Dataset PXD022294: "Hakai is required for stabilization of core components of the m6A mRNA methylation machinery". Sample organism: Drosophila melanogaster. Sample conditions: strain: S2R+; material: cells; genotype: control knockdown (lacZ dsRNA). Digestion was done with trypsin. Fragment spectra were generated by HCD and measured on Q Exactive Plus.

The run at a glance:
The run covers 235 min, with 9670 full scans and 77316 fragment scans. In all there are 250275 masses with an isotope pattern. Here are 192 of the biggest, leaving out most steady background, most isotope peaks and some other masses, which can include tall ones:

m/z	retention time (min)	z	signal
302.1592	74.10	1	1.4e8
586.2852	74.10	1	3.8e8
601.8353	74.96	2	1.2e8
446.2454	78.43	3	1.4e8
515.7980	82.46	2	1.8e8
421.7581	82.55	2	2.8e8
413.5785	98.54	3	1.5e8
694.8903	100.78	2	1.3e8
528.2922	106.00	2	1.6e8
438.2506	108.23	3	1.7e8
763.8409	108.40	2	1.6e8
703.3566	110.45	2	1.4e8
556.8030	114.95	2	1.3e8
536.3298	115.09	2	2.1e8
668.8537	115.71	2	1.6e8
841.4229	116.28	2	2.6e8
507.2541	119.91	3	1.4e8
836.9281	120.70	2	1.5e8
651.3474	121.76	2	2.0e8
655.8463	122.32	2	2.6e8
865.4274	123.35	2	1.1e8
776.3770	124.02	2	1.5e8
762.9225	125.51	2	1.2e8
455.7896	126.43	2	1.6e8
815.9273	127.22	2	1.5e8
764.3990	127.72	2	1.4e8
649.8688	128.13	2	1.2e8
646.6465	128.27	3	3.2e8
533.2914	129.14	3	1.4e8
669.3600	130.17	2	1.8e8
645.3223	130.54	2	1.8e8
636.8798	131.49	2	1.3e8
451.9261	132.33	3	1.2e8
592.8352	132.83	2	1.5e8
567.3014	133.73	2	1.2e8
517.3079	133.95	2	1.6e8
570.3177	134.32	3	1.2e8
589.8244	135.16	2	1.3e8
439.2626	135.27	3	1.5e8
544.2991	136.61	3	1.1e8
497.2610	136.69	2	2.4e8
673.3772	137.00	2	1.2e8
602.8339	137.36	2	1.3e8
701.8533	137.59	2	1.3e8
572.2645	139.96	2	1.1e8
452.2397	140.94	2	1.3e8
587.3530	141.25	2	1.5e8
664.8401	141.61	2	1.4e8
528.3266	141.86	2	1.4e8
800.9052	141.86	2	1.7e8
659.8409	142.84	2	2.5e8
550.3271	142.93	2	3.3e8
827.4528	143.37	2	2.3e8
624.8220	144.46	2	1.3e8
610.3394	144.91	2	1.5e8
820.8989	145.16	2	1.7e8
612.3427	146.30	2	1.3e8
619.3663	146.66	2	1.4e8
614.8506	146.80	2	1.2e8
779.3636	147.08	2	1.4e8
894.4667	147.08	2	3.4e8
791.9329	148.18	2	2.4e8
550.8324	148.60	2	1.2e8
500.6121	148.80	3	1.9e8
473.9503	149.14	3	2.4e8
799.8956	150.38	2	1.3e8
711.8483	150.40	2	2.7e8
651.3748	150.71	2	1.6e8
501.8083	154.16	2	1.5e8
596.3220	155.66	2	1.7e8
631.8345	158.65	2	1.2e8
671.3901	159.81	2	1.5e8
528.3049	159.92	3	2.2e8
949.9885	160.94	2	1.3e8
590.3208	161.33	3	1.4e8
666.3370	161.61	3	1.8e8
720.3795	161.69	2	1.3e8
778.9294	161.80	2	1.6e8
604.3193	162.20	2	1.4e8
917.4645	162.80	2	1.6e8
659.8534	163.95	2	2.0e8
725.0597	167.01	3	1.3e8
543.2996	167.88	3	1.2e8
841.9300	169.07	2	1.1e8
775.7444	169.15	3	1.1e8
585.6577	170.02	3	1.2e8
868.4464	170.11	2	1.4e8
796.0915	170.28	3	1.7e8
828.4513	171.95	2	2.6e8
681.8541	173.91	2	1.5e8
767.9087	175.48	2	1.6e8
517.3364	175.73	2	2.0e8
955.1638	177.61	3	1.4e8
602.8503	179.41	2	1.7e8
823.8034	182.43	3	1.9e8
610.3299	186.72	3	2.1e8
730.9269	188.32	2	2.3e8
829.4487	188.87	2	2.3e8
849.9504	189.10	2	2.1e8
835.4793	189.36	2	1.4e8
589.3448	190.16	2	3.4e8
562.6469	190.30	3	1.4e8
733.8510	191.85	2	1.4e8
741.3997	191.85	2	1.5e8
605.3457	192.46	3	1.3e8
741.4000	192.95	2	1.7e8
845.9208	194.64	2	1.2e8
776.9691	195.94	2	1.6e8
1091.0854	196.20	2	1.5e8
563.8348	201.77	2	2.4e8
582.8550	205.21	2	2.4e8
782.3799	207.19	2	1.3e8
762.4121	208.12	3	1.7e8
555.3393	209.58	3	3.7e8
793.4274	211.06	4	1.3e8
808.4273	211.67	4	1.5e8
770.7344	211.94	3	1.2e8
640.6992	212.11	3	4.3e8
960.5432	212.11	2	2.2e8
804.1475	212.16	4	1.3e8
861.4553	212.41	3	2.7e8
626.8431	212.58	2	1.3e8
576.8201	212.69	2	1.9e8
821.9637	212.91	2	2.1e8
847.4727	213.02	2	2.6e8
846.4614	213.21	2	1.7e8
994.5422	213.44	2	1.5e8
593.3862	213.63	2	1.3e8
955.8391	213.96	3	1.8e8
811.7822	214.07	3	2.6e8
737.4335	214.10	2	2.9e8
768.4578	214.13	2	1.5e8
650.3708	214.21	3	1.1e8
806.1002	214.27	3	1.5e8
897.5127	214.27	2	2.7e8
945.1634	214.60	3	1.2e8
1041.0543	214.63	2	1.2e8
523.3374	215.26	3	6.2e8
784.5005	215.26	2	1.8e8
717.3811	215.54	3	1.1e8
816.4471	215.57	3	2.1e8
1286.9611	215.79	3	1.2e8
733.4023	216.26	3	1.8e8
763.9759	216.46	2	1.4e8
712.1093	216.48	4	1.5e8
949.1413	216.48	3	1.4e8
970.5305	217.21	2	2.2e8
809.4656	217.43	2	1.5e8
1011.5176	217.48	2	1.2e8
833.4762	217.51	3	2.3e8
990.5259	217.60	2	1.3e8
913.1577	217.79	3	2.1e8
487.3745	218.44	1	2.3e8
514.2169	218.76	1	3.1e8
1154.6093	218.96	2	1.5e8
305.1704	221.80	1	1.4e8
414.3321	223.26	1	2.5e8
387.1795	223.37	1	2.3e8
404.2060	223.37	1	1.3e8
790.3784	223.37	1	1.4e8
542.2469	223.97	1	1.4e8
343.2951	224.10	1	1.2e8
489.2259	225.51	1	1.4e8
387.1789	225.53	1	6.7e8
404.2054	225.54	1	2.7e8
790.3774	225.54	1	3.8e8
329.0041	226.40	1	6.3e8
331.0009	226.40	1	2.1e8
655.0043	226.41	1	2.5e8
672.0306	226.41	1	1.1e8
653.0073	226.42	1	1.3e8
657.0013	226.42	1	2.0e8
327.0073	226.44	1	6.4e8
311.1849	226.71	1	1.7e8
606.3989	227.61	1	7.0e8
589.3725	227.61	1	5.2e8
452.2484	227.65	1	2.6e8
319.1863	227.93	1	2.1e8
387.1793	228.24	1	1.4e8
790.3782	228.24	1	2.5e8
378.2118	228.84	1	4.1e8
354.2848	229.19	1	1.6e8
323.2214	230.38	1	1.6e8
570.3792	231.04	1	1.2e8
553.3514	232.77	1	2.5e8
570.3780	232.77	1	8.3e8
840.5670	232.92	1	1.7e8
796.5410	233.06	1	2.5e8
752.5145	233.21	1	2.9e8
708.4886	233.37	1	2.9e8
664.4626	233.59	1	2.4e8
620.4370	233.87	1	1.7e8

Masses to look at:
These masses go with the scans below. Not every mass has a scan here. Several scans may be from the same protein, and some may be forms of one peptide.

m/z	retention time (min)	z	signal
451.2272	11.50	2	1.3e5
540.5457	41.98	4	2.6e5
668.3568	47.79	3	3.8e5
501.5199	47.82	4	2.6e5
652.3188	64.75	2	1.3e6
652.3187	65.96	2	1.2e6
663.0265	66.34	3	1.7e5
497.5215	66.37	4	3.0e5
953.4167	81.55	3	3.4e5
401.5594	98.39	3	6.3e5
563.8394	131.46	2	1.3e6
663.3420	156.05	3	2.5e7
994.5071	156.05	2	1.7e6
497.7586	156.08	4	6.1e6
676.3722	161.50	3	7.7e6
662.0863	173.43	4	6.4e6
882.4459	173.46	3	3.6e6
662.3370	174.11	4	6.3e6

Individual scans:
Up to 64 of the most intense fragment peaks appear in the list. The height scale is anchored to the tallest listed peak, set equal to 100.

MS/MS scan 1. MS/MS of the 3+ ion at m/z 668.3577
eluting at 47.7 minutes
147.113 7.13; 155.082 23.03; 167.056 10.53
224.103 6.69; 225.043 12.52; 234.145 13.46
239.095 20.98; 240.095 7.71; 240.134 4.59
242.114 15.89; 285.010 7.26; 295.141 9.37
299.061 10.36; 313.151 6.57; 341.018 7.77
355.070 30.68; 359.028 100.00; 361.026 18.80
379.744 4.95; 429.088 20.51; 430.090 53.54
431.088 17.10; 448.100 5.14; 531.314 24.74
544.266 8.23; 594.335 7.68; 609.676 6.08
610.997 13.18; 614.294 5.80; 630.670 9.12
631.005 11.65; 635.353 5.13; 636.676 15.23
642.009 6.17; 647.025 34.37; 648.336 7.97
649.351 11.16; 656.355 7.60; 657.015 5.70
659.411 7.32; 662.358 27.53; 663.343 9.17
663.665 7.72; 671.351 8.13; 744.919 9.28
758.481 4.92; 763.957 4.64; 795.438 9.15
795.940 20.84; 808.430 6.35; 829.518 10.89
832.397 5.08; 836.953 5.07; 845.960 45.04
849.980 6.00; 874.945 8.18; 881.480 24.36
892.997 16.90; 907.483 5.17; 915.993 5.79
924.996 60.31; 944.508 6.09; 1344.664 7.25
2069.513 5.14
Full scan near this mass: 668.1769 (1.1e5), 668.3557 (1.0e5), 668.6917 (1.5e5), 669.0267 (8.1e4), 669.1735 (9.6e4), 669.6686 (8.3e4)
Suggested sequence: GPSATTRPAM[Oxidation]TSAVKPTVSK
Confidence in the match: 0.99
From: MIP15933p (Eb1-RA, D3DMK3)
Identified fragments: {"147.11": "y1", "155.08": "b2", "224.10": "b3-H2O", "234.15": "y2", "242.11": "b3", "295.14": "b4-H2O", "313.15": "b4", "379.74": "y7++", "531.31": "y5", "544.27": "b11++", "614.29": "b13-H2O++", "647.03": "precursor-CH4SO+++", "649.35": "y19+++", "659.41": "y6", "662.36": "precursor-H2O+++", "671.35": "b7", "744.92": "y14++", "758.48": "y7", "795.44": "y15++", "829.52": "y8", "836.95": "y16-H2O++", "845.96": "y16++", "881.48": "y17++", "893.00": "y18-CH4SO++", "915.99": "y18-H2O++", "925.00": "y18++", "1344.66": "b14"}

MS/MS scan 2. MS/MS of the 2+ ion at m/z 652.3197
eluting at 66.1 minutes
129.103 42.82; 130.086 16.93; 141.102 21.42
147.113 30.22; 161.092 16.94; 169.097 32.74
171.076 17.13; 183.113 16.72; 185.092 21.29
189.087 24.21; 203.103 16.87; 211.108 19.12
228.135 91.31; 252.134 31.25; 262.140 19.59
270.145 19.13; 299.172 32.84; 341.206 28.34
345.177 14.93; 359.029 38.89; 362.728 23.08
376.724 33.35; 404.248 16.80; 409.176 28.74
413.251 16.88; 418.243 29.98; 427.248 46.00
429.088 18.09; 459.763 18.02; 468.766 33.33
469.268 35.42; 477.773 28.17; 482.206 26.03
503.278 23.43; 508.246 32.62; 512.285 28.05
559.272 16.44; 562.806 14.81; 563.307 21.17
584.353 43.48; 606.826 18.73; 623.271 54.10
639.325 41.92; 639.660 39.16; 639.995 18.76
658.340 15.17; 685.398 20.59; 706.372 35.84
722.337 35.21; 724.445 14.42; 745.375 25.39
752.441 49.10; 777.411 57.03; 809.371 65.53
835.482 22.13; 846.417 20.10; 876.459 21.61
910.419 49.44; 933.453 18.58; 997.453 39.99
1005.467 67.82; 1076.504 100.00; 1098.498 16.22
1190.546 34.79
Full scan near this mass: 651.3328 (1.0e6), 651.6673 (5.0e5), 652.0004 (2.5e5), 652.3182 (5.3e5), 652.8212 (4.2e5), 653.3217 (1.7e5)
Suggested sequence: INAC[Nethylmaleimide]ANSTGTVK
Confidence in the match: 0.99
From: MIP15933p (Eb1-RA, D3DMK3)
Identified fragments: {"129.10": "y1-H2O", "130.09": "y1-NH3", "147.11": "y1", "211.11": "b2-NH3", "228.14": "b2", "299.17": "b3", "345.18": "y7-NH3++", "404.25": "y4", "706.37": "y7", "777.41": "y8", "1005.47": "y9", "1076.50": "y10", "1190.55": "y11"}
Probably co-isolated: KRGELPATTSTSVDVM[Oxidation]DK (3+, m/z 651.00): y2 262.14, y3 409.18, y4 508.25, b5 584.35, y5 623.27, y6 722.34, b7 752.44, y7 809.37, y8 910.42, y9 997.45, y10 1098.50

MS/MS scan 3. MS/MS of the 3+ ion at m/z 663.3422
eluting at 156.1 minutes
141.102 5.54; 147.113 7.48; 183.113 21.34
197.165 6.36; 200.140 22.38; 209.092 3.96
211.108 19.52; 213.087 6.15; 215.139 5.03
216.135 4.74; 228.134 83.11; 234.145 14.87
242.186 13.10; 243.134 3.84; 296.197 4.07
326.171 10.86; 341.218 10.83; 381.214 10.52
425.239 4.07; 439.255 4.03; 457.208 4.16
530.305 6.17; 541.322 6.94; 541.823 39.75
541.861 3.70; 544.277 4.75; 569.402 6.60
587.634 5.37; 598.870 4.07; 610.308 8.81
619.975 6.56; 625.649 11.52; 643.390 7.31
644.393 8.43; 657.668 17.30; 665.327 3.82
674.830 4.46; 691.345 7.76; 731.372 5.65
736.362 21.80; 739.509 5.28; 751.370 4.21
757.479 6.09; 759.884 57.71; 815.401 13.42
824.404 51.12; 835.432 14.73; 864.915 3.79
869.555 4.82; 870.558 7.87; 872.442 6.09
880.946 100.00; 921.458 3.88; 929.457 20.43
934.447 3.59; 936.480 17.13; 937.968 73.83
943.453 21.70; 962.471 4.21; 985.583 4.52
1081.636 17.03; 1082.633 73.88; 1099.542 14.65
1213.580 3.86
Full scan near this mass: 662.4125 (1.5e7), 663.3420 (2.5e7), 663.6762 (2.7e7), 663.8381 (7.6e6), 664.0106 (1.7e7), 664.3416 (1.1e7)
Suggested sequence: INLEGLEKERDFYFSK
Confidence in the match: 0.99
From: MIP15933p (Eb1-RA, D3DMK3)
Identified fragments: {"147.11": "y1", "200.14": "a2", "211.11": "b2-NH3", "215.14": "internal LE-CO", "216.14": "y2-H2O", "228.13": "b2", "234.15": "y2", "243.13": "internal LE", "341.22": "b3", "381.21": "y3", "544.28": "y4", "587.63": "y14+++", "610.31": "y9++", "625.65": "y15+++", "657.67": "precursor-NH3+++", "674.83": "y10++", "691.35": "y5", "731.37": "y11++", "751.37": "y12-NH3++", "759.88": "y12++", "815.40": "y13-H2O++", "824.40": "y13++", "880.95": "y14++", "921.46": "b15++", "929.46": "y15-NH3++", "937.97": "y15++", "962.47": "y7"}
Probably co-isolated: LNYTVADVFER (2+, m/z 663.84): y5 665.33, y6 736.36, y7 835.43, y8 936.48, y9 1099.54, y10 1213.58

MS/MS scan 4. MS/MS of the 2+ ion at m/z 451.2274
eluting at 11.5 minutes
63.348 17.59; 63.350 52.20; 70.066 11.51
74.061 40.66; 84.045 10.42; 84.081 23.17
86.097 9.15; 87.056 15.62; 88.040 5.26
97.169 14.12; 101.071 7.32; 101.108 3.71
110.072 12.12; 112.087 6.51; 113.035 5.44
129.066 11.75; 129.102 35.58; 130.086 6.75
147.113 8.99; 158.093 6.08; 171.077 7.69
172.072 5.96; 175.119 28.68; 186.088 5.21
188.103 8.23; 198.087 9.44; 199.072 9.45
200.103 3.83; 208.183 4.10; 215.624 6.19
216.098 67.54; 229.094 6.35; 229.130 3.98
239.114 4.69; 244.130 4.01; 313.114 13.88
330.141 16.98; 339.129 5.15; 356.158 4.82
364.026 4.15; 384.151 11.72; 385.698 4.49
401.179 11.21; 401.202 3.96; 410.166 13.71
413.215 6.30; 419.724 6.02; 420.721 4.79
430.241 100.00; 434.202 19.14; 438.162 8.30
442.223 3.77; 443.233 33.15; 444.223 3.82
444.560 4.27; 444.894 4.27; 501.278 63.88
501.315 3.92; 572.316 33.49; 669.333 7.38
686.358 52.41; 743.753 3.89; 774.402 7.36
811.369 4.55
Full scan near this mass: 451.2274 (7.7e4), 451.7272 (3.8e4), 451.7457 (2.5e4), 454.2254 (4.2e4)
Suggested sequence: TNNAAPASR
Confidence in the match: 0.99
From: MIP15933p (Eb1-RA, D3DMK3)
Identified fragments: {"70.07": "imm. P", "74.06": "a1", "87.06": "imm. N", "112.09": "imm. R-NH3", "158.09": "y1-NH3", "175.12": "y1", "186.09": "internal NA", "188.10": "a2", "198.09": "b2-H2O", "199.07": "b2-NH3", "215.62": "y4++", "216.10": "b2", "229.09": "internal NN", "313.11": "b3-NH3", "330.14": "b3", "384.15": "b4-NH3", "401.18": "b4", "413.22": "y4-NH3", "430.24": "y4", "442.22": "precursor-H2O++", "501.28": "y5", "572.32": "y6", "669.33": "y7-NH3", "686.36": "y7"}

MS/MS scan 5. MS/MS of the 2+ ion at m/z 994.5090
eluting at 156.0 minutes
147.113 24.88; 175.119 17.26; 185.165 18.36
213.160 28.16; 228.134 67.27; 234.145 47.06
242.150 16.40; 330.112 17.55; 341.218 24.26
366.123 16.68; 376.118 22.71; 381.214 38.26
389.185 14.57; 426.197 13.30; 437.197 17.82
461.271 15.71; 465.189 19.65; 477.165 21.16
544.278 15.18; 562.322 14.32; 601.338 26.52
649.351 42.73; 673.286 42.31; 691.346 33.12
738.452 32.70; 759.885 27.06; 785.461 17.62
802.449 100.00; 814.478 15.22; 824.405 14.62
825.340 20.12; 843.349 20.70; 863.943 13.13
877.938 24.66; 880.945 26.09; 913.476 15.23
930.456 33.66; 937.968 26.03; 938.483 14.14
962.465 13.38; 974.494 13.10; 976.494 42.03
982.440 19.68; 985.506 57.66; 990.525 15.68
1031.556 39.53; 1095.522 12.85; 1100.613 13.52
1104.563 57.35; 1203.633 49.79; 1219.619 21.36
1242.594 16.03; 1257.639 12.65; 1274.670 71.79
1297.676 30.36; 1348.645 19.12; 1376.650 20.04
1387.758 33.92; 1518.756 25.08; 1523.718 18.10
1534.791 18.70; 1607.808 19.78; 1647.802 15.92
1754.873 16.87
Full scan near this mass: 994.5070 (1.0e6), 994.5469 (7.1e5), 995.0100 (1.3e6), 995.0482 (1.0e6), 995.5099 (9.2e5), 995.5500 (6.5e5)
The same neutral mass as scan 3, in a different charge state and at about the same time. Recurring here: that scan's y3, y4, y5, y7, y12++, y13++, y14++ and y15++.
Suggested sequence: INLEGLEKERDFYFSK
Confidence in the match: 0.99
From: MIP15933p (Eb1-RA, D3DMK3)
Identified fragments: {"147.11": "y1", "228.13": "b2", "234.15": "y2", "341.22": "b3", "381.21": "y3", "544.28": "y4", "691.35": "y5", "759.89": "y12++", "824.41": "y13++", "877.94": "b14++", "880.95": "y14++", "937.97": "y15++", "962.47": "y7", "985.51": "precursor-H2O++", "1219.62": "y9", "1297.68": "b11", "1348.65": "y10", "1518.76": "y12", "1607.81": "b13", "1647.80": "y13", "1754.87": "b14"}

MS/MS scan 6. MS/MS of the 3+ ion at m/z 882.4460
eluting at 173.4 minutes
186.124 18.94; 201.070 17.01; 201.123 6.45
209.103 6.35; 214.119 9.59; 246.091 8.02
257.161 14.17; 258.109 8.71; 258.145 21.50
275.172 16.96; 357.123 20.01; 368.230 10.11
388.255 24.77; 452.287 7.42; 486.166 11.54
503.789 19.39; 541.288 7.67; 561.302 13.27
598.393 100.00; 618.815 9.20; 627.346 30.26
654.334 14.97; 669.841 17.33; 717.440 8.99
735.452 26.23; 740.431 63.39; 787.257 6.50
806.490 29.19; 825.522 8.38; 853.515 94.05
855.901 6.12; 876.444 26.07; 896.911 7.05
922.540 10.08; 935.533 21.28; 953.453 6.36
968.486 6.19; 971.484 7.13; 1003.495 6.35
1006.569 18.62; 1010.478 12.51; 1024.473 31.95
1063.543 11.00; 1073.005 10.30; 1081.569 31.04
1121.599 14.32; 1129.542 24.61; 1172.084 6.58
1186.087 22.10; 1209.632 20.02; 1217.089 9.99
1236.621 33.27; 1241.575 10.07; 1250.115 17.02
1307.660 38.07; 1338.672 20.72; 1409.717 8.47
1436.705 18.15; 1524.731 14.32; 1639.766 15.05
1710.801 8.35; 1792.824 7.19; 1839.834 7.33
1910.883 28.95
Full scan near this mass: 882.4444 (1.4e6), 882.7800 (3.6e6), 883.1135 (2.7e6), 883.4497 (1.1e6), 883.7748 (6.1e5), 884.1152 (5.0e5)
Suggested sequence: LRDIEILC[Nethylmaleimide]QEADDAEAHPIIQK
Confidence in the match: 0.99
From: MIP15933p (Eb1-RA, D3DMK3)
Identified fragments: {"209.10": "internal AH", "257.16": "y2-H2O", "258.11": "internal QE", "258.15": "y2-NH3", "275.17": "y2", "357.12": "internal C[Nethylmaleimide]Q", "368.23": "y6++", "388.26": "y3", "452.29": "internal PIIQ", "486.17": "internal C[Nethylmaleimide]QE", "503.79": "y9++", "541.29": "b8++", "561.30": "y10++", "598.39": "y5", "618.82": "y11++", "627.35": "b5", "654.33": "y12++", "669.84": "b10++", "735.45": "y6", "740.43": "b6", "806.49": "y7", "825.52": "a7", "853.52": "b7", "855.90": "b14++", "876.44": "precursor-H2O+++", "896.91": "y15++", "935.53": "y8", "953.45": "y16++", "1006.57": "y9", "1024.47": "b17++", "1073.01": "b18++", "1081.57": "b8", "1121.60": "y10", "1129.54": "b19++", "1186.09": "b20++", "1209.63": "b9", "1236.62": "y11", "1250.12": "b21++", "1307.66": "y12", "1338.67": "b10", "1409.72": "b11", "1436.71": "y13", "1524.73": "b12", "1639.77": "b13", "1710.80": "b14", "1792.82": "y15", "1839.83": "b15", "1910.88": "b16"}

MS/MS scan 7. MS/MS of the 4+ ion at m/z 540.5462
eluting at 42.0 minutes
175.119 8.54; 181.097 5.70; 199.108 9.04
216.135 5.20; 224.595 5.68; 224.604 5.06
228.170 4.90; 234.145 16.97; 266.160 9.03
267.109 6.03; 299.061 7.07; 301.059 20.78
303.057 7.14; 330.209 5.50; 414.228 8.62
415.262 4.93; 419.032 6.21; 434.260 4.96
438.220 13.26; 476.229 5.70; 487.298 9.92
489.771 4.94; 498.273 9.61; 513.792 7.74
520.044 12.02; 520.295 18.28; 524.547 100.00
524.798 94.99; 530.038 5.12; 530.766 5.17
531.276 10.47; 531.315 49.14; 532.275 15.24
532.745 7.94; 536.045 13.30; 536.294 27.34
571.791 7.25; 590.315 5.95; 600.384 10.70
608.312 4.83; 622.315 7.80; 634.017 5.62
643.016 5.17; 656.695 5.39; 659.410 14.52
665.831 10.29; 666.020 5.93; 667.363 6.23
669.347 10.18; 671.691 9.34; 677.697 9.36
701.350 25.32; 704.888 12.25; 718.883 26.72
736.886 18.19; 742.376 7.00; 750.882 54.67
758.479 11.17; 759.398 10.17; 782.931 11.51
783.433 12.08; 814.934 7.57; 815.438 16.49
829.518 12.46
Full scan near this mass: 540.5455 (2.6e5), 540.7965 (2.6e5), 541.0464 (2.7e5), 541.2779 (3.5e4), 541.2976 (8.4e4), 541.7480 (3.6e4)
Relative to scan 1, this peptide measures about 156.10 Da heavier. Recurring here: scan 1's y2, y5, y6, y7 and y8. Shifted by that mass, divided by the ion's charge: scan 1's b11++ to 622.32 (b12++ here).
Suggested sequence: RGPSATTRPAM[Oxidation]TSAVKPTVSK
Confidence in the match: 0.99
From: MIP15933p (Eb1-RA, D3DMK3)
Identified fragments: {"216.14": "y2-H2O", "234.15": "y2", "266.16": "y5++", "330.21": "y6++", "414.23": "b8++", "415.26": "y8++", "434.26": "y4", "498.27": "b10++", "524.55": "precursor-CH4SO++++", "524.80": "precursor-CH4SO++++ M+1", "531.32": "y5", "536.05": "precursor-H2O++++", "536.29": "precursor-NH3++++", "571.79": "b11++", "622.32": "b12++", "659.41": "y6", "665.83": "b13++", "671.69": "b20+++", "701.35": "b14++", "742.38": "b15-NH3++", "750.88": "b15++", "758.48": "y7", "814.93": "b16++", "829.52": "y8"}

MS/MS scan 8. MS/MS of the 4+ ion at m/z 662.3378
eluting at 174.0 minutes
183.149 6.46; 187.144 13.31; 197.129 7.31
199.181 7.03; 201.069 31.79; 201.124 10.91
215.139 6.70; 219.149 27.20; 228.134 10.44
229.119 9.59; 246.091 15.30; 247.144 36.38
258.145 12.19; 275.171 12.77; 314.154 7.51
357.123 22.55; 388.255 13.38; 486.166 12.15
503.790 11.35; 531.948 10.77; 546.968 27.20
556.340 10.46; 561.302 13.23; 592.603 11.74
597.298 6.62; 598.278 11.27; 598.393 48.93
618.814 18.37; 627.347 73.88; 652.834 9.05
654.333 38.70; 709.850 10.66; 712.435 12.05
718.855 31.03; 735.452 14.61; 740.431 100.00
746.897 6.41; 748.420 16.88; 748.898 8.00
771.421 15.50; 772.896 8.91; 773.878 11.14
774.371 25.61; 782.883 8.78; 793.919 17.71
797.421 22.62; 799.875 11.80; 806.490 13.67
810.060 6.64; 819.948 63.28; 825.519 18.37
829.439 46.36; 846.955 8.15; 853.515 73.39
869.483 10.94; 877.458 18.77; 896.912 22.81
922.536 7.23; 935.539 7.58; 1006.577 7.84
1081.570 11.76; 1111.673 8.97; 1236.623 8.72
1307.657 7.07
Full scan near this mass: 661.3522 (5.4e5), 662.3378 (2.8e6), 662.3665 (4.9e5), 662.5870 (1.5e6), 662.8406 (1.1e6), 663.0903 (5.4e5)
Suggested sequence: LRDIEILC[Nethylmaleimide]QEADDAEAHPIIQK picked at isotope +1
Confidence in the match: 0.99
From: MIP15933p (Eb1-RA, D3DMK3)
Identified fragments: {"201.12": "internal DI-CO", "229.12": "internal DI", "258.15": "y2-NH3", "275.17": "y2", "357.12": "internal C[Nethylmaleimide]Q", "388.26": "y3", "486.17": "internal C[Nethylmaleimide]QE", "503.79": "y9++", "561.30": "y10++", "598.28": "y15+++", "598.39": "y5", "618.81": "y11++", "627.35": "b5", "654.33": "y12++", "709.85": "y13-H2O++", "712.44": "a6", "718.86": "y13++", "735.45": "y6", "740.43": "b6", "773.88": "y14-H2O++", "774.37": "y14-NH3++", "782.88": "y14++", "806.49": "y7", "825.52": "a7", "853.52": "b7", "896.91": "y15++", "935.54": "y8", "1006.58": "y9", "1081.57": "b8", "1236.62": "y11", "1307.66": "y12"}

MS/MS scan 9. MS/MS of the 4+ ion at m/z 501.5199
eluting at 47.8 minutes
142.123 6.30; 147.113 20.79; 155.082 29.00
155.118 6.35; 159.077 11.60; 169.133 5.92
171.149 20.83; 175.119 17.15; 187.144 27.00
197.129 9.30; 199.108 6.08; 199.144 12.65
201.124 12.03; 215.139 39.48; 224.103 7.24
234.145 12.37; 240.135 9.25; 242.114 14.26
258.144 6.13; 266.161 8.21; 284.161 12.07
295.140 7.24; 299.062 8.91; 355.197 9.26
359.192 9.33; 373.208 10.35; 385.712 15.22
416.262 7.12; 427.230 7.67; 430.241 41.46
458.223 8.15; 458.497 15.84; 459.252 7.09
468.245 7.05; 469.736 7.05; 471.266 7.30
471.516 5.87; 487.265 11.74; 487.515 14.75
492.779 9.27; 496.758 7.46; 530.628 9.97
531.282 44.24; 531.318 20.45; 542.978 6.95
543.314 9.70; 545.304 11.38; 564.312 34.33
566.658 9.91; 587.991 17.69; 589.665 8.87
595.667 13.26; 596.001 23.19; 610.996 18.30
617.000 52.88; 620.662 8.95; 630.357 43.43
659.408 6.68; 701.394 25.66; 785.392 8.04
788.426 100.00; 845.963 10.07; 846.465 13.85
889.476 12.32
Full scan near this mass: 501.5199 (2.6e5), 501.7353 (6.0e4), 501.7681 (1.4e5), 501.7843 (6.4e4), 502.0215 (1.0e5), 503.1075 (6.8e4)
The same neutral mass as scan 1, in a different charge state and at about the same time. Recurring here: scan 1's b2, b3, y1, y2, y5, y6 and y16++.
Suggested sequence: GPSATTRPAM[Oxidation]TSAVKPTVSK
Confidence in the match: 0.90
From: MIP15933p (Eb1-RA, D3DMK3)
Identified fragments: {"147.11": "y1", "155.08": "b2", "224.10": "b3-H2O", "234.15": "y2", "240.14": "internal SAV-H2O", "242.11": "b3", "258.14": "internal SAV", "266.16": "y5++", "295.14": "b4-H2O", "359.19": "internal TSAV", "430.24": "internal ATTR", "458.22": "internal PSATT", "487.27": "y19++++", "487.52": "y19++++ M+1", "530.63": "y15+++", "531.32": "y5", "564.31": "y16+++", "587.99": "y17+++", "617.00": "y18+++", "659.41": "y6", "845.96": "y16++", "846.47": "y16++ M+1"}

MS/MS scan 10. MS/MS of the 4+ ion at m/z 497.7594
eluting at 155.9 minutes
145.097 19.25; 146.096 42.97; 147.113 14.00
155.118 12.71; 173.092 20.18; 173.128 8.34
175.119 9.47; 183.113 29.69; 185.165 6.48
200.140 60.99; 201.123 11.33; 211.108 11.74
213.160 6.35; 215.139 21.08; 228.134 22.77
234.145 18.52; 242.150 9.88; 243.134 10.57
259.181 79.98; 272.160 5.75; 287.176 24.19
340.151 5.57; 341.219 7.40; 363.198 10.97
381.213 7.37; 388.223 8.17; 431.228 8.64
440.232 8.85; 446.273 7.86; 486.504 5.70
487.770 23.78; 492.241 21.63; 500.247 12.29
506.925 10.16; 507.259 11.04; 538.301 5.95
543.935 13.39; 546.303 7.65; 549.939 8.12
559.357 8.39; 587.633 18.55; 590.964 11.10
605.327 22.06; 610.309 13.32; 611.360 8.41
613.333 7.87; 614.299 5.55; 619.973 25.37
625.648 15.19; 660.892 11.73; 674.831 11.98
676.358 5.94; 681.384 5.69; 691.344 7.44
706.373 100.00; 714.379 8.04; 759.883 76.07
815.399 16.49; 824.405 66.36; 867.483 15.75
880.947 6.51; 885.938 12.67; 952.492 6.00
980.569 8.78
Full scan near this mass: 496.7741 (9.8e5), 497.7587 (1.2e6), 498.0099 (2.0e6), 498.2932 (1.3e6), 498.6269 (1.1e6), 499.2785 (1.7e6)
The same neutral mass as scan 3, in a different charge state and at about the same time. The peaks in common include scan 3's y5, y9++, y10++, y12++, y13++, y14++, y14+++ and y15+++.
Suggested sequence: INLEGLEKERDFYFSK
Confidence in the match: 0.99
From: MIP15933p (Eb1-RA, D3DMK3)
Identified fragments: {"147.11": "y1", "200.14": "a2", "211.11": "b2-NH3", "228.13": "b2", "234.15": "y2", "341.22": "b3", "381.21": "y3", "506.93": "y12+++", "507.26": "y12+++ M+1", "549.94": "y13+++", "587.63": "y14+++", "610.31": "y9++", "625.65": "y15+++", "674.83": "y10++", "691.34": "y5", "759.88": "y12++", "815.40": "y13-H2O++", "824.41": "y13++", "880.95": "y14++"}

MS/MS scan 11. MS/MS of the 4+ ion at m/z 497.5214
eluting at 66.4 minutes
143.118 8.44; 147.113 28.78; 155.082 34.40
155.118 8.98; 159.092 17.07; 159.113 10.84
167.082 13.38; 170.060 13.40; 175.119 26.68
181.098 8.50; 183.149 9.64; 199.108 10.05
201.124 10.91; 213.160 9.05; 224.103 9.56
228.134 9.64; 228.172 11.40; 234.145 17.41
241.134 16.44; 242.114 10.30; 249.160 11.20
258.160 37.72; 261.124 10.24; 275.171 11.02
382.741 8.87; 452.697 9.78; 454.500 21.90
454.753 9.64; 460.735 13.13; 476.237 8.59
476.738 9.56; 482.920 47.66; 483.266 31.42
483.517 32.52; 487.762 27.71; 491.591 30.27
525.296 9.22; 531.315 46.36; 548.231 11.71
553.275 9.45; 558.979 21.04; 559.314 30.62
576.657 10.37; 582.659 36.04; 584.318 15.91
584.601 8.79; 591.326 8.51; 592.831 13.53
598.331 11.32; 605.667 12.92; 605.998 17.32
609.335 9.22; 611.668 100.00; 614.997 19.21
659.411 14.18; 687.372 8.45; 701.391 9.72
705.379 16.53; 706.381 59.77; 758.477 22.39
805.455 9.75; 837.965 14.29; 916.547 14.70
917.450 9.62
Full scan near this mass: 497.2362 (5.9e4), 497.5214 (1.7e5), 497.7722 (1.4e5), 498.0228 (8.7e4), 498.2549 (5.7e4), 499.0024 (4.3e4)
Against scan 9, this peptide measures about 15.99 Da lighter. Shared peaks include scan 9's b2, b3, y1, y2, y5 and y6. Shifted by that mass, divided by the ion's charge: that scan's y15+++ to 525.30, y16++ to 837.97, y16+++ to 558.98, y17+++ to 582.66, y18+++ to 611.67.
Suggested sequence: GPSATTRPAMTSAVKPTVSK
Confidence in the match: 0.99
From: MIP15933p (Eb1-RA, D3DMK3)
Identified fragments: {"147.11": "y1", "155.08": "b2", "224.10": "b3-H2O", "234.15": "y2", "242.11": "b3", "476.74": "b10-H2O++", "483.27": "y19++++", "483.52": "y19++++ M+1", "525.30": "y15+++", "531.32": "y5", "558.98": "y16+++", "559.31": "y16+++ M+1", "582.66": "y17+++", "611.67": "y18+++", "659.41": "y6", "758.48": "y7", "837.97": "y16++", "916.55": "y9"}

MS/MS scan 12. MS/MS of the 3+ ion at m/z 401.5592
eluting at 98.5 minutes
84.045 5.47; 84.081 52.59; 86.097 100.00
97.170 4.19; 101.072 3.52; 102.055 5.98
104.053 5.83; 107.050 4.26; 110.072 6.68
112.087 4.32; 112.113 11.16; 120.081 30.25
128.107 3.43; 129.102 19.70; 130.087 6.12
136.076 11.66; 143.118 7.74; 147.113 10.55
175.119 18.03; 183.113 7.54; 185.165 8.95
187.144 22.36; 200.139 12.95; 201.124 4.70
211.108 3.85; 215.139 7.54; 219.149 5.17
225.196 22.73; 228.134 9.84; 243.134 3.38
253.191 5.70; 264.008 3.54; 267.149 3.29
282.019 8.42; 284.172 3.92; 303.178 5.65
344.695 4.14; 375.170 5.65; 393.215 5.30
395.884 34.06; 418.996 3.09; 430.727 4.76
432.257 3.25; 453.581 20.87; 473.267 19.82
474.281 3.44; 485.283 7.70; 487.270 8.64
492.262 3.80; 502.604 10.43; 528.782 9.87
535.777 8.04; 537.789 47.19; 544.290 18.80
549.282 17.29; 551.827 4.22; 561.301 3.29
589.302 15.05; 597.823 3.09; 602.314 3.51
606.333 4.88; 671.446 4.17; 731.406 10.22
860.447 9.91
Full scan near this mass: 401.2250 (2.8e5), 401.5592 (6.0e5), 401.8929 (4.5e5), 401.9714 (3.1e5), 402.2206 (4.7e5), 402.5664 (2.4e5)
Suggested sequence: INLEGLEKER picked at isotope +2
Confidence in the match: 0.99
From: MIP15933p (Eb1-RA, D3DMK3)
Identified fragments: {"84.05": "imm. E-H2O", "84.08": "imm. K-NH3", "86.10": "imm. L/I", "102.06": "imm. E", "112.09": "imm. R-NH3", "175.12": "y1", "200.14": "a2", "211.11": "b2-NH3", "228.13": "b2", "430.73": "y7++", "432.26": "y3", "487.27": "y8++", "535.78": "y9-NH3++", "544.29": "y9++", "561.30": "y4", "731.41": "y6", "860.45": "y7"}

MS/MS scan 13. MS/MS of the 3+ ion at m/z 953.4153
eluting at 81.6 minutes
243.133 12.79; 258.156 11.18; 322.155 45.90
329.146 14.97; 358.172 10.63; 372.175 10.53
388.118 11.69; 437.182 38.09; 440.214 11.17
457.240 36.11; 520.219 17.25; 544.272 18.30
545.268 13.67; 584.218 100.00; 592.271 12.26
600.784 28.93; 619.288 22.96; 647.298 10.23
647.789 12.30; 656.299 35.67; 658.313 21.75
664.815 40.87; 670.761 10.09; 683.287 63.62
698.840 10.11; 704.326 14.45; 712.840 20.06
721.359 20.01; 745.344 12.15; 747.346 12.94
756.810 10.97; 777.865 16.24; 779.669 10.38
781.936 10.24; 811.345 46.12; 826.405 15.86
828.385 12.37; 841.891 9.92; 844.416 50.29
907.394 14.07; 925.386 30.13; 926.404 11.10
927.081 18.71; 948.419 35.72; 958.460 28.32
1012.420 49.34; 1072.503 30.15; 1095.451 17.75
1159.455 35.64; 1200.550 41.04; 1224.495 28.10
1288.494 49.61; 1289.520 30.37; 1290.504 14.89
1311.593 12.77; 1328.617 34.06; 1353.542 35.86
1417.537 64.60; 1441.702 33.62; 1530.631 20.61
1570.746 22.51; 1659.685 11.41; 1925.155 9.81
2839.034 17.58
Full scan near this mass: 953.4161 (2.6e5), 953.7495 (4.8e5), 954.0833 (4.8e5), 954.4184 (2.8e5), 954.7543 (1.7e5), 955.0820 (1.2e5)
Suggested sequence: KNDVSNSVNNQQIEEM[Oxidation]SNQVMDM[Dioxidation]R
Confidence in the match: 0.60
Not ruled out: KNDVSNSVNNQQIEEM[Oxidation]SNQVM[Dioxidation]DMR [0.25]
Too few site-determining ions to place the modification firmly.
From: MIP15933p (Eb1-RA, D3DMK3)
Identified fragments (top candidate): {"243.13": "internal IE", "329.15": "internal NDV", "358.17": "b3", "372.18": "internal IEE", "440.21": "b4-NH3", "457.24": "b4", "544.27": "b5", "584.22": "y4", "592.27": "b11-NH3++", "600.78": "b11++", "656.30": "b12-NH3++", "658.31": "b6", "664.82": "b12++", "683.29": "y5", "712.84": "b13-NH3++", "721.36": "b13++", "745.34": "b7", "756.81": "y12-H2O++", "811.35": "y6", "826.41": "b8-H2O", "841.89": "b15-NH3++", "844.42": "b8", "925.39": "y7", "958.46": "b9", "1012.42": "y8", "1072.50": "b10", "1095.45": "y9-CH4SO", "1159.46": "y9", "1200.55": "b11", "1224.50": "y10-CH4SO", "1288.49": "y10", "1311.59": "b12-NH3", "1328.62": "b12", "1353.54": "y11-CH4SO", "1417.54": "y11", "1441.70": "b13", "1530.63": "y12", "1570.75": "b14"}

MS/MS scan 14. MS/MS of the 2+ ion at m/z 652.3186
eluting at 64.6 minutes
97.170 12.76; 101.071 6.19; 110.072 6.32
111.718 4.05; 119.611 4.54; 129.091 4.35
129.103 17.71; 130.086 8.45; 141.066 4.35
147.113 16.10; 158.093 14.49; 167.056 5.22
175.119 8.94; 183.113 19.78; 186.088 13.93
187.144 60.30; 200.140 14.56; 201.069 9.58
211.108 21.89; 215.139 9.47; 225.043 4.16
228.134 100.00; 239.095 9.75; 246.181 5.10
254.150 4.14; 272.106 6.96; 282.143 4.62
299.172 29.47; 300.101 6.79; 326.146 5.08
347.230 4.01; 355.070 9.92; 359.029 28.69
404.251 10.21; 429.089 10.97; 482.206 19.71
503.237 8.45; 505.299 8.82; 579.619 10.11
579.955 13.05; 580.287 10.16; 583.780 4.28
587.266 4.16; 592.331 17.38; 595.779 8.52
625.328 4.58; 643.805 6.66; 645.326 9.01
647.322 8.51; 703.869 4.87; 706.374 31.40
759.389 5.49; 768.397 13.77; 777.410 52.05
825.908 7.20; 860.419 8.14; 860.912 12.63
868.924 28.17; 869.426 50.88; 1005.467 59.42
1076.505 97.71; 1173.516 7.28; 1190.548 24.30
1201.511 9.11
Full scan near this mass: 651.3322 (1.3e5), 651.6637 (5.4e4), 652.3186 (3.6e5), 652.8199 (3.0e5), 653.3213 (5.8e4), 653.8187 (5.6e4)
The same precursor as scan 2. Recurring here: scan 2's b3, y1, y4, y7, y8, y9, y10 and y11.
Suggested sequence: INAC[Nethylmaleimide]ANSTGTVK
Confidence in the match: 0.99
From: MIP15933p (Eb1-RA, D3DMK3)
Identified fragments: {"129.10": "y1-H2O", "130.09": "y1-NH3", "147.11": "y1", "158.09": "internal NA-CO", "186.09": "internal NA", "200.14": "a2", "211.11": "b2-NH3", "228.13": "b2", "246.18": "y2", "272.11": "internal AC[Nethylmaleimide]-CO", "282.14": "b3-NH3", "299.17": "b3", "300.10": "internal AC[Nethylmaleimide]", "347.23": "y3", "404.25": "y4", "503.24": "y9++", "505.30": "y5", "587.27": "y11-NH3++", "592.33": "y6", "595.78": "y11++", "643.81": "precursor-NH3++", "706.37": "y7", "777.41": "y8", "1005.47": "y9", "1076.51": "y10", "1173.52": "y11-NH3", "1190.55": "y11"}

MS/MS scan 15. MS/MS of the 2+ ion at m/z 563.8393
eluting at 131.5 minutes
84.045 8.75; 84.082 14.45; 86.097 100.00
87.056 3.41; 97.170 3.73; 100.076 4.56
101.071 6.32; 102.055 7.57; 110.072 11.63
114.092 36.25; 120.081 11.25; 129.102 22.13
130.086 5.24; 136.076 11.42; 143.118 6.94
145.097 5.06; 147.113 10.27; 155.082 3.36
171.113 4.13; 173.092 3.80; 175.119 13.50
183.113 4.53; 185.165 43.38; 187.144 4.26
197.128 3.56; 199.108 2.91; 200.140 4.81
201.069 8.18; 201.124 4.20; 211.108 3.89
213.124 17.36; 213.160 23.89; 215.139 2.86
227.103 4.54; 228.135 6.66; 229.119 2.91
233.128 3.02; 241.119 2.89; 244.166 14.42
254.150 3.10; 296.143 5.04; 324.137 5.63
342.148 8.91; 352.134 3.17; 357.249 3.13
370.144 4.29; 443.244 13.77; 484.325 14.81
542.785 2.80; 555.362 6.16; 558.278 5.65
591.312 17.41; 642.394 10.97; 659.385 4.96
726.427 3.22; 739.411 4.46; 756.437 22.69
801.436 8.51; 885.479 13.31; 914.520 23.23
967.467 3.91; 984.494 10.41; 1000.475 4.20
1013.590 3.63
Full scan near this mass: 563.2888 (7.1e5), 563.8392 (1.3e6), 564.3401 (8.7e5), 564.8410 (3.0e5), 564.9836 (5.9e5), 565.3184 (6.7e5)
Suggested sequence: IVLDETVIPK
Confidence in the match: 0.99
From: Uncharacterized protein, isoform H (Dmel\CG16952, A0A4D6K4K0)
Identified fragments: {"84.05": "imm. E-H2O", "84.08": "imm. K-NH3", "86.10": "imm. L/I", "102.06": "imm. E", "129.10": "y1-H2O", "130.09": "y1-NH3", "147.11": "y1", "185.17": "a2", "213.16": "b2", "244.17": "y2", "357.25": "y3", "801.44": "y7", "914.52": "y8", "1013.59": "y9"}

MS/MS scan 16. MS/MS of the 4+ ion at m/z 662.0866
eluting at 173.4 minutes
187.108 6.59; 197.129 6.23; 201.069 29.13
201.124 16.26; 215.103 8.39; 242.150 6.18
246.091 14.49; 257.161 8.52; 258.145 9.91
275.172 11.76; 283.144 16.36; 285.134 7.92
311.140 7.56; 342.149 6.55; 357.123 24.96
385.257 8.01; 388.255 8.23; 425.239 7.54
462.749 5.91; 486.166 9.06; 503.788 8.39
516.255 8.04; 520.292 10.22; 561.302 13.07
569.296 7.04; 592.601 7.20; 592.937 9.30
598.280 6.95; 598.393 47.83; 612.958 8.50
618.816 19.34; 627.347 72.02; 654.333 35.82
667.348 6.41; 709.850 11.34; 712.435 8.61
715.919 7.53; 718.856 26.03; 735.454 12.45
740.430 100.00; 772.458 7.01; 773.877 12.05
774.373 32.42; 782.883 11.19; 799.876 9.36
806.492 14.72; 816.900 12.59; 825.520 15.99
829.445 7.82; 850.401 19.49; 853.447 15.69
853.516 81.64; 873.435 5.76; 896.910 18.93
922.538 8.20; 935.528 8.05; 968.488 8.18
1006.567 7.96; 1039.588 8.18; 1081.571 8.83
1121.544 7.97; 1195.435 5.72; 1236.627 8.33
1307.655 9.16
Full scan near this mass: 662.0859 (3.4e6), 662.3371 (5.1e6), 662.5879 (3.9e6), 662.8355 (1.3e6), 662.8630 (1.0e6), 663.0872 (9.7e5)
The same neutral mass as scan 6, at another charge and at about the same time. The peaks in common include that scan's y9, y9++, y10++, y11, y11++, y12, y12++ and y15++.
Suggested sequence: LRDIEILC[Nethylmaleimide]QEADDAEAHPIIQK
Confidence in the match: 0.99
From: MIP15933p (Eb1-RA, D3DMK3)
Identified fragments: {"242.15": "internal IQ", "257.16": "y2-H2O", "258.15": "y2-NH3", "275.17": "y2", "342.15": "internal LC[Nethylmaleimide]", "357.12": "internal C[Nethylmaleimide]Q", "388.26": "y3", "486.17": "internal C[Nethylmaleimide]QE", "503.79": "y9++", "561.30": "y10++", "598.28": "y15+++", "598.39": "y5", "618.82": "y11++", "627.35": "b5", "654.33": "y12++", "709.85": "y13-H2O++", "712.44": "a6", "718.86": "y13++", "735.45": "y6", "740.43": "b6", "773.88": "y14-H2O++", "774.37": "y14-NH3++", "782.88": "y14++", "806.49": "y7", "825.52": "a7", "853.52": "b7", "896.91": "y15++", "935.53": "y8", "1006.57": "y9", "1081.57": "b8", "1236.63": "y11", "1307.66": "y12"}

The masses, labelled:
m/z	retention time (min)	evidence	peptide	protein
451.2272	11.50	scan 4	TNNAAPASR	Eb1-RA
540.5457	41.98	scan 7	RGPSATTRPAM[Oxidation]TSAVKPTVSK	Eb1-RA
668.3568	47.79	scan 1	GPSATTRPAM[Oxidation]TSAVKPTVSK	Eb1-RA
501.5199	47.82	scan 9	GPSATTRPAM[Oxidation]TSAVKPTVSK	Eb1-RA
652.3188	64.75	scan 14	INAC[Nethylmaleimide]ANSTGTVK	Eb1-RA
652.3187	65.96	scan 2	INAC[Nethylmaleimide]ANSTGTVK	Eb1-RA
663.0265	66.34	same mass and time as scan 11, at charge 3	GPSATTRPAMTSAVKPTVSK	Eb1-RA
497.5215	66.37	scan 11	GPSATTRPAMTSAVKPTVSK	Eb1-RA
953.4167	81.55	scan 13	KNDVSNSVNNQQIEEM[Oxidation]SNQVMDM[Dioxidation]R (site uncertain)	Eb1-RA
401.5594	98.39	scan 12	INLEGLEKER picked at isotope +2	Eb1-RA
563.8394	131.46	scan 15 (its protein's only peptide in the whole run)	IVLDETVIPK	Uncharacterized protein, isoform H (A0A4D6K4K0) (rests on one peptide)
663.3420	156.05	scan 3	INLEGLEKERDFYFSK	Eb1-RA
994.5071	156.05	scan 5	INLEGLEKERDFYFSK	Eb1-RA
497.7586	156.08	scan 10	INLEGLEKERDFYFSK	Eb1-RA
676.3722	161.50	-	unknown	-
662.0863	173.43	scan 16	LRDIEILC[Nethylmaleimide]QEADDAEAHPIIQK	Eb1-RA
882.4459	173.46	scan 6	LRDIEILC[Nethylmaleimide]QEADDAEAHPIIQK	Eb1-RA
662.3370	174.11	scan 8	LRDIEILC[Nethylmaleimide]QEADDAEAHPIIQK picked at isotope +1	Eb1-RA

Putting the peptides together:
- Scans 1, 2, 3, 4, 5, 6, 7, 8, 9, 10, 11, 12, 13, 14 and 16: 8 peptides of MIP15933p (Eb1-RA, D3DMK3). These scans cover residues 186-206 and 211-293 of its 318 residues.